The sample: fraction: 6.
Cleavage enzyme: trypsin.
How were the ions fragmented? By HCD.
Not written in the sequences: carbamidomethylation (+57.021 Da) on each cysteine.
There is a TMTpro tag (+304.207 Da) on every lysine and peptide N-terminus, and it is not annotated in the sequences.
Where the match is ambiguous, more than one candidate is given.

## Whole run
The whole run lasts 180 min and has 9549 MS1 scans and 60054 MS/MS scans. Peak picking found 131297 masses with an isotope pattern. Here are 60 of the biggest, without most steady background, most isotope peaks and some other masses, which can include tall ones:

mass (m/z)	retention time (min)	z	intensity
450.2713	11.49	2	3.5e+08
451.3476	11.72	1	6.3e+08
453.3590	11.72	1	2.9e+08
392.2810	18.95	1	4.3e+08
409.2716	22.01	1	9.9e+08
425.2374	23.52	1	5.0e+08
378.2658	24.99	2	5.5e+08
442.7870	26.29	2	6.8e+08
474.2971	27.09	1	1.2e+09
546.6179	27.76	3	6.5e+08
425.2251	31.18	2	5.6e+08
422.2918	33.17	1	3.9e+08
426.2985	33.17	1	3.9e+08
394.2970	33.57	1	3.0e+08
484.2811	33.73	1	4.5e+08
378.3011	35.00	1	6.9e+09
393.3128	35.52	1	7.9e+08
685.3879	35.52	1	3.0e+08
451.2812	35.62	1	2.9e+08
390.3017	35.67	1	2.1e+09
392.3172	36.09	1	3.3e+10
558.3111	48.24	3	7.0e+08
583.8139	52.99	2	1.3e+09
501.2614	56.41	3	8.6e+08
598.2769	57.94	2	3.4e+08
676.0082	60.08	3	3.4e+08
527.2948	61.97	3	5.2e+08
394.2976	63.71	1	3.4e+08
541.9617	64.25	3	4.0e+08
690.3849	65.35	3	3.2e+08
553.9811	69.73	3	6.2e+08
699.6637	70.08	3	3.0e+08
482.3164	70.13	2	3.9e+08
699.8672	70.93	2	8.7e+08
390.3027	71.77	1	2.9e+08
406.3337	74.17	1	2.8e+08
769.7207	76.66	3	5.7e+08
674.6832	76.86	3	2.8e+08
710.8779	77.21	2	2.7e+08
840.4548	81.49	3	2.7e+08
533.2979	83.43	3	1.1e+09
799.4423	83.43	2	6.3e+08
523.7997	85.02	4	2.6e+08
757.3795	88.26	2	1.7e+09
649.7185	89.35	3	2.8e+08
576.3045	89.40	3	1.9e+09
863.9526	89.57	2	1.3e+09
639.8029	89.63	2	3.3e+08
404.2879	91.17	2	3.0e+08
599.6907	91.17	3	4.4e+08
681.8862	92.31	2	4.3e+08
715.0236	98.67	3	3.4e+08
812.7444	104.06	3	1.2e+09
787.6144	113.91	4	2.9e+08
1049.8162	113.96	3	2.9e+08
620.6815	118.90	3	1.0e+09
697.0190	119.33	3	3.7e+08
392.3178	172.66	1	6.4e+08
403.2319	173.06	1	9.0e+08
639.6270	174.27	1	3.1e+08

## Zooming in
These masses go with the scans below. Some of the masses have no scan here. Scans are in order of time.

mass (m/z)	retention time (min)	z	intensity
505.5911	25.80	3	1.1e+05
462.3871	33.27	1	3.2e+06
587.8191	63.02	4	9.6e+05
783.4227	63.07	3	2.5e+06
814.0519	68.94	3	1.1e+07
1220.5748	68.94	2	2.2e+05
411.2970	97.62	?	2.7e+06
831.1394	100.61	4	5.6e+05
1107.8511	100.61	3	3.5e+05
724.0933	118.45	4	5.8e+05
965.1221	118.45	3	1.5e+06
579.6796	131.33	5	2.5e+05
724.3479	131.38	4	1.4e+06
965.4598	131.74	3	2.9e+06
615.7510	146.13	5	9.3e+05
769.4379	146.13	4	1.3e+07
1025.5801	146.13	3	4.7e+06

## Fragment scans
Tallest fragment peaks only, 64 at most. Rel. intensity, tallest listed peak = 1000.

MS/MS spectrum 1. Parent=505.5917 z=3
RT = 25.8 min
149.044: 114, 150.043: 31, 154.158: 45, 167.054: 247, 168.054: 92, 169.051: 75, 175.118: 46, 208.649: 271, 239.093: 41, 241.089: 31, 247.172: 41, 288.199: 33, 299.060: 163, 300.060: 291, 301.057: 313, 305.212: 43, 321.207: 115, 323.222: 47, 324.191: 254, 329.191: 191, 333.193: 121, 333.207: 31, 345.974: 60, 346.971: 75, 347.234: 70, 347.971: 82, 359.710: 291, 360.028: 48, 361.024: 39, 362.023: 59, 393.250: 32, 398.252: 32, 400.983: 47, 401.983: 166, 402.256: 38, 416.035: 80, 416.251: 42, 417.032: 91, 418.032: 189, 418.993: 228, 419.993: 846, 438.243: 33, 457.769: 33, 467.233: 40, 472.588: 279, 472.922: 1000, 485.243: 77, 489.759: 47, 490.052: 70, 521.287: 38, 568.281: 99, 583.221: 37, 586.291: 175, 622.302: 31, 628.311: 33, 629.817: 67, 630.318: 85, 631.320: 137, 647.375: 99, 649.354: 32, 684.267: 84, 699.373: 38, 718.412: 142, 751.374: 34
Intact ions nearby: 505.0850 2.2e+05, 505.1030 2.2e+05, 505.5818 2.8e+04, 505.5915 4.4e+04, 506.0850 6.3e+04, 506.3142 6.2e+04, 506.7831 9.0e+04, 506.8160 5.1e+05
Call: RADALTSS[+79.9663]PGR
Estimated confidence: leaning
Lower-ranked matches: RADALTS[+79.9663]SPGR - doubtful
These differ only in where the modification sits.
Peak labels (first sequence): 359.710 is b4++, 324.191 is b3++, 329.191 is y3, 586.291 is y6-H3PO4, 718.412 is b4, 647.375 is b3, 684.267 is y6, 485.243 is y5-H3PO4, 175.118 is y1, 305.212 is tag ion, 416.251 is b5++, 699.373 is y7-H3PO4, 583.221 is y5, 457.769 is b6-H2O++

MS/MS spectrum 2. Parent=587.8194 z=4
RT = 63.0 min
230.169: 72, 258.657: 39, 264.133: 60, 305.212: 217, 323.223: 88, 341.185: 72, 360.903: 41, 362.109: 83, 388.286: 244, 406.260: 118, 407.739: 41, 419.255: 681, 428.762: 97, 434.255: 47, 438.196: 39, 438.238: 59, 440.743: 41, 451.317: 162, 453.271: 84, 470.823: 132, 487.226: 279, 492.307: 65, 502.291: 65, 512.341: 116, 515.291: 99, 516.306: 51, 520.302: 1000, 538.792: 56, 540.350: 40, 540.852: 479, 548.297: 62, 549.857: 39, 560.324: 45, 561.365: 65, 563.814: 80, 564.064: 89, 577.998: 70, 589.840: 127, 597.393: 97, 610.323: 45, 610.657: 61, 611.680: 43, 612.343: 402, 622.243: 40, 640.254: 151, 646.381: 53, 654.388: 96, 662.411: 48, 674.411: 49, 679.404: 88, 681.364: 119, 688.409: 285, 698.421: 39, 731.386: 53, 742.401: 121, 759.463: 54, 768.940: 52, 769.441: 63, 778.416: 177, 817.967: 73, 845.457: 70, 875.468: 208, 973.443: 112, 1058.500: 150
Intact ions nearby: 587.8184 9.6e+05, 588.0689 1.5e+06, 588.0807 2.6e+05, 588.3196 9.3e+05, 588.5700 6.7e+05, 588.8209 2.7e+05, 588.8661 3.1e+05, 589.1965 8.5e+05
Call: TNPPTQKPPS[+79.9663]PPVSGR
Estimated confidence: confident
Peak labels: 520.302 is b2, 612.343 is y6, 688.409 is b7++, 487.226 is y9++, 305.212 is tag ion, 875.468 is y9-H3PO4, 778.416 is y8-H3PO4, 681.364 is y7-H3PO4, 406.260 is b1, 973.443 is y9, 515.291 is y5, 654.388 is y10-H3PO4++, 679.404 is b7-H2O++, 362.109 is int. PPS[+79.9663], 341.185 is y7-H3PO4++, 561.365 is int. QK, 492.307 is a2, 502.291 is b2-H2O, 769.441 is y12-H3PO4++ 13C, 610.657 is y14+++ 13C, 438.238 is y9-H3PO4++, 759.463 is int. PTQK, 768.940 is y12-H3PO4++, 662.411 is int. TQK, 610.323 is y14+++

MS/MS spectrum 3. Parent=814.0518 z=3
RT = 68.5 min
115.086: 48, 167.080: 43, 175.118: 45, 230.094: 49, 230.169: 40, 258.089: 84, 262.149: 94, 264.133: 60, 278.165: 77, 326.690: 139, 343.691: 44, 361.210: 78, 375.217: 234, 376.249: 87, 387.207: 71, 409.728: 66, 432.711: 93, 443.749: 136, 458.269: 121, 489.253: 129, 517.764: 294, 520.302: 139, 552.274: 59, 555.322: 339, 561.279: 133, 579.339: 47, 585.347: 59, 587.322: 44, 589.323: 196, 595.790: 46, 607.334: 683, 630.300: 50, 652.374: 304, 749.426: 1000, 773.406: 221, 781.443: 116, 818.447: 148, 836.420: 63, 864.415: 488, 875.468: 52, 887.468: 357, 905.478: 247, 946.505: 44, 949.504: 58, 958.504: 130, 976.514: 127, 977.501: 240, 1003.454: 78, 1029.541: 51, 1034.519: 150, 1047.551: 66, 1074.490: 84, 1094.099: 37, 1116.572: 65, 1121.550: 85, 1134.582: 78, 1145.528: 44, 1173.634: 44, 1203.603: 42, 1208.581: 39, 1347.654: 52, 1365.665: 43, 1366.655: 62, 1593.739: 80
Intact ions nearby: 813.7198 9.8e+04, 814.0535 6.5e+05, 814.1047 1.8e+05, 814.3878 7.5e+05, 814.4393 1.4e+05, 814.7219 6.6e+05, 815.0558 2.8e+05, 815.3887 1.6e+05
Call: AGSSPCLGSSSAASS[+79.9663]PPPPVSR
Estimated confidence: confident
Peak labels: 749.426 is y7, 607.334 is b4, 864.415 is b6, 555.322 is y5, 652.374 is y6, 905.478 is y9-H3PO4, 977.501 is b7, 375.217 is y7++, 589.323 is b4-H2O, 1034.519 is b8, 818.447 is y8-H3PO4, 326.690 is y6++, 520.302 is b3, 976.514 is y10-H3PO4, 458.269 is y4, 262.149 is y2, 376.249 is b1, 1121.550 is b9, 1074.490 is y10, 258.089 is int. PC, 1593.739 is b15-H3PO4, 1003.454 is y9, 1134.582 is y12-H3PO4, 278.165 is y5++, 1047.551 is y11-H3PO4, 409.728 is y8-H3PO4++, 836.420 is a6, 1366.655 is b12, 949.504 is a7, 230.094 is int. PC-CO, 579.339 is a4, 175.118 is y1, 1145.528 is y11, 1365.665 is y15-H3PO4, 1208.581 is b10

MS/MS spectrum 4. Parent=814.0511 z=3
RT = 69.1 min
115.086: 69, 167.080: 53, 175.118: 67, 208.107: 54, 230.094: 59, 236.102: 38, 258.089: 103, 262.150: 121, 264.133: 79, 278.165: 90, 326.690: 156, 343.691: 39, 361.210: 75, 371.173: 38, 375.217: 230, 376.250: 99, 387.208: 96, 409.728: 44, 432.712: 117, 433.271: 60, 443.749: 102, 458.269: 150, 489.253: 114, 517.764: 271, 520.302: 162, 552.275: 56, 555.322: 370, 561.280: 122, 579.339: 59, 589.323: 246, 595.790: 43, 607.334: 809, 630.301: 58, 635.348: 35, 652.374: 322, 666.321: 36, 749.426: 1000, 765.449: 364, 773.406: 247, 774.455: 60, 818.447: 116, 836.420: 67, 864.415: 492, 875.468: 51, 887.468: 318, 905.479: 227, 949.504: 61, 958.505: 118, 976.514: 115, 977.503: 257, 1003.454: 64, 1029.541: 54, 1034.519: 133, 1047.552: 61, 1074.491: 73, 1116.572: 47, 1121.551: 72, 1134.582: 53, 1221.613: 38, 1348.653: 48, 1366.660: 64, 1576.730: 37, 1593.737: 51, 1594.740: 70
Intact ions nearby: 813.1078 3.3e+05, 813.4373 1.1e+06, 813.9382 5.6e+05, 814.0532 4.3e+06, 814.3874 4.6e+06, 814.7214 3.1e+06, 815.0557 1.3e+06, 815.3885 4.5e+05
The same precursor as scan 3. Shared peaks include scan 3's y5, y5++, y6, y6++, y7, y7++, y9 and y10.
Call: AGSSPCLGSSSAASS[+79.9663]PPPPVSR
Estimated confidence: confident
Peak labels: 749.426 is y7, 607.334 is b4, 864.415 is b6, 555.322 is y5, 652.374 is y6, 977.503 is b7, 589.323 is b4-H2O, 375.217 is y7++, 905.479 is y9-H3PO4, 520.302 is b3, 326.690 is y6++, 458.269 is y4, 1034.519 is b8, 262.150 is y2, 818.447 is y8-H3PO4, 976.514 is y10-H3PO4, 258.089 is int. PC, 376.250 is b1, 278.165 is y5++, 1074.491 is y10, 1121.551 is b9, 1594.740 is b15-H3PO4 13C, 836.420 is a6, 175.118 is y1, 1366.660 is b12, 1003.454 is y9, 1047.552 is y11-H3PO4, 949.504 is a7, 433.271 is b2, 230.094 is int. PC-CO, 579.339 is a4, 1134.582 is y12-H3PO4, 1593.737 is b15-H3PO4, 1348.653 is b12-H2O, 409.728 is y8-H3PO4++, 1221.613 is y13-H3PO4, 371.173 is int. PCL, 1576.730 is y16, 635.348 is y6-NH3

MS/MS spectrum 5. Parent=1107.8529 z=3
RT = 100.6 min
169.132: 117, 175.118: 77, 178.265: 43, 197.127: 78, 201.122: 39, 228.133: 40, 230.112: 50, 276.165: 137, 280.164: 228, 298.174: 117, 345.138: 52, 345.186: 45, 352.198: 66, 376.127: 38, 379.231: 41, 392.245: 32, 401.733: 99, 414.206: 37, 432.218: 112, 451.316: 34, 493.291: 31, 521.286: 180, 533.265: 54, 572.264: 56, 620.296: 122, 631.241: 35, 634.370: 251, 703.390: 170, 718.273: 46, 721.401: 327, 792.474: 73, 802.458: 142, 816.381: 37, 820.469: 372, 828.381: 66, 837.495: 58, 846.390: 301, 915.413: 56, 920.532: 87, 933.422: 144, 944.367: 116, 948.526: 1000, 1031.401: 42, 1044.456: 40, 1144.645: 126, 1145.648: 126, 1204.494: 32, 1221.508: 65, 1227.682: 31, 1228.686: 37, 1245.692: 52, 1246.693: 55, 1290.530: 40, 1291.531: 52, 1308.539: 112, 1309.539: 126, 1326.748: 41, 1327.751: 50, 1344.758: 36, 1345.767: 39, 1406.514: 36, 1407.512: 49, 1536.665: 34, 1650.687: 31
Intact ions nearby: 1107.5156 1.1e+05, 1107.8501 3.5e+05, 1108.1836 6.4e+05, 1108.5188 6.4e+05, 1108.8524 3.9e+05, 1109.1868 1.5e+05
Call: SEISVQPVTVTQDNLSCQSPESTSS[+79.9663]TR
Estimated confidence: fairly confident
Peak labels: 948.526 is b6, 820.469 is b5, 721.401 is b4, 846.390 is y8-H3PO4, 634.370 is b3, 280.164 is int. PVT-H2O, 521.286 is b2, 703.390 is b4-H2O, 933.422 is y9-H3PO4, 802.458 is b5-H2O, 276.165 is y2, 1144.645 is b8, 1145.648 is b8 13C, 1309.539 is y12-H3PO4 13C, 620.296 is y6-H3PO4, 169.132 is int. PV-CO, 298.174 is int. PVT, 944.367 is y8, 432.218 is y4-H3PO4, 1308.539 is y12-H3PO4, 920.532 is a6, 197.127 is int. PV, 175.118 is y1, 792.474 is a5, 1221.508 is y11-H3PO4, 1246.693 is b9 13C, 533.265 is y5-H3PO4, 1245.692 is b9, 345.138 is int. TQD, 230.112 is int. TQ, 1327.751 is b10-H2O 13C, 1407.512 is y12 13C, 718.273 is y6, 345.186 is y3-H3PO4, 1031.401 is y9, 1326.748 is b10-H2O, 228.133 is int. VQ, 1345.767 is b10 13C, 201.122 is int. IS, 376.127 is int. SCQ, 1228.686 is b9-H2O 13C, 1344.758 is b10, 1406.514 is y12, 631.241 is y5, 392.245 is b1, 1650.687 is y15-H3PO4, 493.291 is a2, 1227.682 is b9-H2O

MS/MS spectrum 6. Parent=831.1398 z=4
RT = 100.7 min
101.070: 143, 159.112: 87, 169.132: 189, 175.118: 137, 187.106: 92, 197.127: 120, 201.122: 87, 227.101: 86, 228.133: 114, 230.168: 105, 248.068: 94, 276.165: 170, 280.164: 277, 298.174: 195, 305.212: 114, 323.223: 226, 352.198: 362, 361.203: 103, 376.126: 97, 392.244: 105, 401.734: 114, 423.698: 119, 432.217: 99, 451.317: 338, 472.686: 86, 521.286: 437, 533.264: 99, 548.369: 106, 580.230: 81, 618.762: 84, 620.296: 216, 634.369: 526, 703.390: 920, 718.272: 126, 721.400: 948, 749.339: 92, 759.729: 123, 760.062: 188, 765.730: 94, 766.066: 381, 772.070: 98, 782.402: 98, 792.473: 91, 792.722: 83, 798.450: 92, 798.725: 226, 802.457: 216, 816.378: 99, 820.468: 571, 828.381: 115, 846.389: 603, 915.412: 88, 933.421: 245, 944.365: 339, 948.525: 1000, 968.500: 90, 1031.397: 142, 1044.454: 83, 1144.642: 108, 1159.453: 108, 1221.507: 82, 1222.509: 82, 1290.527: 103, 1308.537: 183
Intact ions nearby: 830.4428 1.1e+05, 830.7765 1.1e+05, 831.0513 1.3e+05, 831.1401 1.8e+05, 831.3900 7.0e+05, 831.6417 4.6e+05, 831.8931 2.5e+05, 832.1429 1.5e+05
Same neutral mass as scan 5, in a different charge state and at about the same time. Recurring here: scan 5's b5, b6, b8, y1, y2, y6, y8 and y9.
Call: SEISVQPVTVTQDNLSCQSPESTSS[+79.9663]TR
Estimated confidence: tentative
Lower-ranked matches: SEISVQPVTVTQDNLSCQSPESTS[+79.9663]STR - tentative
These differ only in where the modification sits.
Peak labels (first sequence): 948.525 is b6, 721.400 is b4, 703.390 is b4-H2O, 846.389 is y8-H3PO4, 820.468 is b5, 634.369 is b3, 521.286 is b2, 944.365 is y8, 280.164 is int. PVT-H2O, 933.421 is y9-H3PO4, 620.296 is y6-H3PO4, 802.457 is b5-H2O, 298.174 is int. PVT, 169.132 is int. PV-CO, 1308.537 is y12-H3PO4, 276.165 is y2, 101.070 is imm(Q), 1031.397 is y9, 175.118 is y1, 718.272 is y6, 197.127 is int. PV, 423.698 is y8-H3PO4++, 305.212 is tag ion, 228.133 is int. VQ, 1159.453 is y10, 1144.642 is b8, 392.244 is b1, 533.264 is y5-H3PO4, 432.217 is y4-H3PO4, 376.126 is int. SCQ, 248.068 is int. SC, 749.339 is y7-H3PO4, 187.106 is int. SV, 792.473 is a5, 201.122 is int. IS, 159.112 is int. SV-CO, 472.686 is y8++, 227.101 is int. PE, 1222.509 is y11-H3PO4 13C, 1221.507 is y11-H3PO4, 580.230 is y10++

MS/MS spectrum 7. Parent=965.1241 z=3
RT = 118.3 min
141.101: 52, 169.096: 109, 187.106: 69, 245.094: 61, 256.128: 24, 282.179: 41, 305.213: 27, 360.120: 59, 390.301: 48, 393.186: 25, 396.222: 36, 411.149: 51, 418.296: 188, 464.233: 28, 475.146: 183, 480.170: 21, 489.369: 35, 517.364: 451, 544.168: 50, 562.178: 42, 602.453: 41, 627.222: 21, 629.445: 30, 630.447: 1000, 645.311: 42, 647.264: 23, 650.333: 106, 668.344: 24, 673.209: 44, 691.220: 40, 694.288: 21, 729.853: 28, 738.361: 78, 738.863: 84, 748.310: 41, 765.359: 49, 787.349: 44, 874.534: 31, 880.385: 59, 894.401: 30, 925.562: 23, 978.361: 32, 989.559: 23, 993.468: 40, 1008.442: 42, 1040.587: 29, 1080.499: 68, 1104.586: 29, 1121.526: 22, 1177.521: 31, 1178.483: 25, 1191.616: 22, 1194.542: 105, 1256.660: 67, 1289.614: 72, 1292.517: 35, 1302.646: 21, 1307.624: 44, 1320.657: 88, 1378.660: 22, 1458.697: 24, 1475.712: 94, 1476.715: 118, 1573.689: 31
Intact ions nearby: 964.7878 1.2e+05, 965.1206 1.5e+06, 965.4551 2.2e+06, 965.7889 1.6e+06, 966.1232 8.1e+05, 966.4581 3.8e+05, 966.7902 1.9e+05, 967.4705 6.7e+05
Call: LVLPM[+15.9949]DDSEPALNSLDDTRHS[+79.9663]PA
Estimated confidence: confident
Peak labels: 630.447 is b3, 517.364 is b2, 418.296 is b1, 475.146 is int. PM[+15.9949]DD, 1476.715 is y14-H3PO4 13C, 169.096 is y2-H2O, 650.333 is y6-H3PO4, 1194.542 is y11-H3PO4, 1475.712 is y14-H3PO4, 1320.657 is b9, 738.863 is y14-H3PO4++ 13C, 738.361 is y14-H3PO4++, 187.106 is y2, 1080.499 is y10-H3PO4, 1256.660 is b9-CH4SO, 245.094 is int. PM[+15.9949], 880.385 is y8-H3PO4, 360.120 is int. PM[+15.9949]D, 765.359 is y7-H3PO4, 390.301 is a1, 1307.624 is y12-H3PO4, 787.349 is y14++, 562.178 is int. PM[+15.9949]DDS, 602.453 is a3, 748.310 is y6, 282.179 is int. PAL, 691.220 is int. PM[+15.9949]DDSE, 993.468 is y9-H3PO4, 396.222 is int. PALN, 489.369 is a2, 1292.517 is y11, 978.361 is y8, 1573.689 is y14, 874.534 is b5, 1104.586 is b7, 1040.587 is b7-CH4SO, 305.213 is tag ion, 1178.483 is y10, 393.186 is y4-H3PO4, 256.128 is y3-H3PO4, 925.562 is b6-CH4SO, 989.559 is b6, 647.264 is y5, 1378.660 is y13-H3PO4, 1191.616 is b8, 1302.646 is b9-H2O

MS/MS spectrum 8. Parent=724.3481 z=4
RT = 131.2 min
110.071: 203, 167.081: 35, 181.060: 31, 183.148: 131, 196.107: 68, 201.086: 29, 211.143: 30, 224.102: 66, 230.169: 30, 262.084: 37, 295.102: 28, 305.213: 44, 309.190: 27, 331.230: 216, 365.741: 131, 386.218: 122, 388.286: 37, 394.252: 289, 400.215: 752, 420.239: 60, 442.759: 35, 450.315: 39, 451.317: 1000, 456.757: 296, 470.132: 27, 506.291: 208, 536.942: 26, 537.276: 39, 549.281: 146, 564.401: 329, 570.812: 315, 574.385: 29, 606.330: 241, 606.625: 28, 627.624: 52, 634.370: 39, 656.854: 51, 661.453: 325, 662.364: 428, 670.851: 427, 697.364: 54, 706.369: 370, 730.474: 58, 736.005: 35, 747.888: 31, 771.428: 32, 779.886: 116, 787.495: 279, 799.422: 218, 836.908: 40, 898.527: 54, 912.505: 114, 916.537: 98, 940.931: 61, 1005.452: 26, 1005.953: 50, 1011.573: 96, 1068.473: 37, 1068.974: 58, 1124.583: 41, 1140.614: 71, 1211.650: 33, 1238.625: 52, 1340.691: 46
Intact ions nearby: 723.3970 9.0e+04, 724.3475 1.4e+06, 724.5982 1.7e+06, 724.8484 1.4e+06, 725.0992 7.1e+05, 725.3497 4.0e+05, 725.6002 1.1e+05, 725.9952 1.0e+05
Call: unassigned

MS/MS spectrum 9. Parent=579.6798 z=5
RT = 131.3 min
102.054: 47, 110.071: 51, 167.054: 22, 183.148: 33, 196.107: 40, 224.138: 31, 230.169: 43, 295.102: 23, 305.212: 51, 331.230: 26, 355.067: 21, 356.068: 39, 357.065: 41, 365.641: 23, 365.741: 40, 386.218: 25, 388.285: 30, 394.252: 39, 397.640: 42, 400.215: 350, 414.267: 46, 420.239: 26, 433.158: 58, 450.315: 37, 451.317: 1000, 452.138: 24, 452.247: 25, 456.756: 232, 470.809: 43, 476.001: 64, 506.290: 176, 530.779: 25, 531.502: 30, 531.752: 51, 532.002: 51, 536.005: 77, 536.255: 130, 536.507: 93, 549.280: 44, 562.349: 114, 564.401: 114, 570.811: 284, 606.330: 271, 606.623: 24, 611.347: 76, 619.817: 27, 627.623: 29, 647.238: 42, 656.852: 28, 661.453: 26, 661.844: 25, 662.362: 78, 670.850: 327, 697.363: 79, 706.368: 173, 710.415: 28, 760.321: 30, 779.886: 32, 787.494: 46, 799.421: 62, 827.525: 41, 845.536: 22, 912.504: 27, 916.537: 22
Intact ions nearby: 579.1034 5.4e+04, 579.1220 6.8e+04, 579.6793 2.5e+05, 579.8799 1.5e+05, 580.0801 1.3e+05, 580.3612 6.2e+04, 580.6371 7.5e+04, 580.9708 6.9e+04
Call: no reliable match

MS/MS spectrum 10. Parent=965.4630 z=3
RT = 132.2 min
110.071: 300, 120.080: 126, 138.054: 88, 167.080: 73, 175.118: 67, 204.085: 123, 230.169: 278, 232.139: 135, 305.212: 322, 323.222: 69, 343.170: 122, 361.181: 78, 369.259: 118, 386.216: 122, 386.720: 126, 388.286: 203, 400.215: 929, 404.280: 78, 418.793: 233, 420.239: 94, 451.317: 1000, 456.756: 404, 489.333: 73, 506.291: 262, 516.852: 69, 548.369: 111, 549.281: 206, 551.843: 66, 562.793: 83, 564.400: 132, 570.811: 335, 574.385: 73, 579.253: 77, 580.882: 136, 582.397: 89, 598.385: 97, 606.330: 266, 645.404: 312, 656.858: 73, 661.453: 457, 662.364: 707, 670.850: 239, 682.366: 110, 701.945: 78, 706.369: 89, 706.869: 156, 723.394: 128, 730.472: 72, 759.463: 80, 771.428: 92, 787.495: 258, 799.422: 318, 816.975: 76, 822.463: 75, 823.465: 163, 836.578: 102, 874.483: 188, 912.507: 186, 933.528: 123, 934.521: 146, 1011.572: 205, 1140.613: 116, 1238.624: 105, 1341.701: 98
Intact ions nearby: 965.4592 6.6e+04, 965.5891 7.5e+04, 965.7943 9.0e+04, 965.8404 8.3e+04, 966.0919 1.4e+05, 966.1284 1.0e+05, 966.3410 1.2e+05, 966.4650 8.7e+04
Call: unknown

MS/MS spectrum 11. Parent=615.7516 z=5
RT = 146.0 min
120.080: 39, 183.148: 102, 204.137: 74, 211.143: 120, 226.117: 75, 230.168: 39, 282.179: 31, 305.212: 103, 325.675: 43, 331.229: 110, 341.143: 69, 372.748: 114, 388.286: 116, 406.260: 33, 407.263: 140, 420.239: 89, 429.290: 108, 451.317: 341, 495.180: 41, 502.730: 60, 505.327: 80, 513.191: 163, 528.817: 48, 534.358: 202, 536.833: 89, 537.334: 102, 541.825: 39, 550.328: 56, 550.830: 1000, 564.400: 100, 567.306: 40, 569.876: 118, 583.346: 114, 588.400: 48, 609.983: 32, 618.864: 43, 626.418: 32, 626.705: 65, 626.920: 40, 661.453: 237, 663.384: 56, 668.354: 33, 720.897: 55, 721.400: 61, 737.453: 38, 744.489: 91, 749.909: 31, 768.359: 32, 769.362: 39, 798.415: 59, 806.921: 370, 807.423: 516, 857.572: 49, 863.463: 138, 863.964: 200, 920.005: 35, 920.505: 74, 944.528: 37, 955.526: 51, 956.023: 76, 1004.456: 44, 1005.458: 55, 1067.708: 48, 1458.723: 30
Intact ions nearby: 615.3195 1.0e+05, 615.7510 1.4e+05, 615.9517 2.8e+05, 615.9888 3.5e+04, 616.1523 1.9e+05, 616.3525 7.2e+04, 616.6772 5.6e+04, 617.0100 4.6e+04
Call: DFTKPQDGDIIAPLIT[+79.9663]PLK
Estimated confidence: confident
Peak labels: 550.830 is b4++, 807.423 is b9++ 13C, 806.921 is b9++, 451.317 is y1, 661.453 is y3, 534.358 is y7-H3PO4++, 863.964 is b10++ 13C, 513.191 is int. PQDGD, 863.463 is b10++, 211.143 is int. PL, 569.876 is y8-H3PO4++, 372.748 is y4-H3PO4++, 583.346 is y7++, 331.229 is y3++, 429.290 is y5-H3PO4++, 305.212 is tag ion, 183.148 is int. PL-CO, 564.400 is y2, 744.489 is y4-H3PO4, 420.239 is b1, 956.023 is b12++ 13C, 226.117 is int. PQ, 920.505 is b11++ 13C, 341.143 is int. PQD, 721.400 is b7++ 13C, 798.415 is b9-NH3++, 663.384 is b6++, 720.897 is b7++, 955.526 is b12++, 857.572 is y5-H3PO4, 1067.708 is y7-H3PO4, 618.864 is y8++, 567.306 is b2, 626.920 is y9-H3PO4++ 13C, 541.825 is b4-H2O++, 120.080 is imm(F), 920.005 is b11++, 668.354 is b3, 626.418 is y9-H3PO4++, 282.179 is int. IAP

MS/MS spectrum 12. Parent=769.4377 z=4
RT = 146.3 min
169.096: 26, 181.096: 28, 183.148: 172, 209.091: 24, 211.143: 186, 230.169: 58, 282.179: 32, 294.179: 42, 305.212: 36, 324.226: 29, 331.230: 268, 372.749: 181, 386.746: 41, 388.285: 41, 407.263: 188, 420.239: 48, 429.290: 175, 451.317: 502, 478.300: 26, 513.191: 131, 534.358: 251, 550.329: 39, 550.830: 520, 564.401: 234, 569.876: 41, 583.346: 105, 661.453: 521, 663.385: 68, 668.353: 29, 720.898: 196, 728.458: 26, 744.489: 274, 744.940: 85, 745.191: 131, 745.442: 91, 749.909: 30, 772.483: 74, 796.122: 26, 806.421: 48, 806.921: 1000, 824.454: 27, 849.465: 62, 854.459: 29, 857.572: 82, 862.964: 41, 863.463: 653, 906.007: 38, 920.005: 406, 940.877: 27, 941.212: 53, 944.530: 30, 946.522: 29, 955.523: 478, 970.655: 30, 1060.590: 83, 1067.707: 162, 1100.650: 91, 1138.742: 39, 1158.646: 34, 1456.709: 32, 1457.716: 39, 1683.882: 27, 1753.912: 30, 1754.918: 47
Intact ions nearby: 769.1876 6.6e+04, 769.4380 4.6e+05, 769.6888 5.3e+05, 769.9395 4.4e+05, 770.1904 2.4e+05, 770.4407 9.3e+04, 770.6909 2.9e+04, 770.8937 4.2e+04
The same neutral mass as scan 11, at another charge and at about the same time. Recurring here: scan 11's b10++, b11++, b12++, y1, y2, y3, y3++ and y7++.
Call: DFTKPQDGDIIAPLIT[+79.9663]PLK
Estimated confidence: confident
Peak labels: 806.921 is b9++, 863.463 is b10++, 661.453 is y3, 550.830 is b4++, 451.317 is y1, 955.523 is b12++, 920.005 is b11++, 744.489 is y4-H3PO4, 331.230 is y3++, 534.358 is y7-H3PO4++, 564.401 is y2, 720.898 is b7++, 211.143 is int. PL, 372.749 is y4-H3PO4++, 429.290 is y5-H3PO4++, 183.148 is int. PL-CO, 1067.707 is y7-H3PO4, 513.191 is int. PQDGD, 745.191 is parent-H3PO4++++ 13C, 583.346 is y7++, 1100.650 is b4, 745.442 is parent-H3PO4++++ 13C2, 744.940 is parent-H3PO4++++, 1060.590 is b14++, 857.572 is y5-H3PO4, 663.385 is b6++, 420.239 is b1, 569.876 is y8-H3PO4++, 1138.742 is y8-H3PO4, 305.212 is tag ion, 1158.646 is b16-H3PO4++, 282.179 is int. IAP, 970.655 is y6-H3PO4, 946.522 is b12-H2O++, 854.459 is b10-H2O++, 668.353 is b3, 324.226 is int. PLI, 824.454 is y4-H2O, 169.096 is int. AP

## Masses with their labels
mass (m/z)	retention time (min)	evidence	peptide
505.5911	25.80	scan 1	RADALTSS[+79.9663]PGR (site uncertain)
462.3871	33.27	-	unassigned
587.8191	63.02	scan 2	TNPPTQKPPS[+79.9663]PPVSGR
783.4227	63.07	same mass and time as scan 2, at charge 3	TNPPTQKPPS[+79.9663]PPVSGR
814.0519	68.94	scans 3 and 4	AGSSPCLGSSSAASS[+79.9663]PPPPVSR
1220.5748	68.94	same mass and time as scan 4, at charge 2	AGSSPCLGSSSAASS[+79.9663]PPPPVSR
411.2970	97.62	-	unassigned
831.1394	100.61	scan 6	SEISVQPVTVTQDNLSCQSPESTSS[+79.9663]TR (site uncertain)
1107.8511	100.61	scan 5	SEISVQPVTVTQDNLSCQSPESTSS[+79.9663]TR
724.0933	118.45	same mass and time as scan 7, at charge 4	LVLPM[+15.9949]DDSEPALNSLDDTRHS[+79.9663]PA
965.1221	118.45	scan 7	LVLPM[+15.9949]DDSEPALNSLDDTRHS[+79.9663]PA
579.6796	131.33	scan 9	unassigned
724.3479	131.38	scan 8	unassigned
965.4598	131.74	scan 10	unassigned
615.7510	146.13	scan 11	DFTKPQDGDIIAPLIT[+79.9663]PLK
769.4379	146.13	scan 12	DFTKPQDGDIIAPLIT[+79.9663]PLK
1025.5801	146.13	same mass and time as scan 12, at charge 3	DFTKPQDGDIIAPLIT[+79.9663]PLK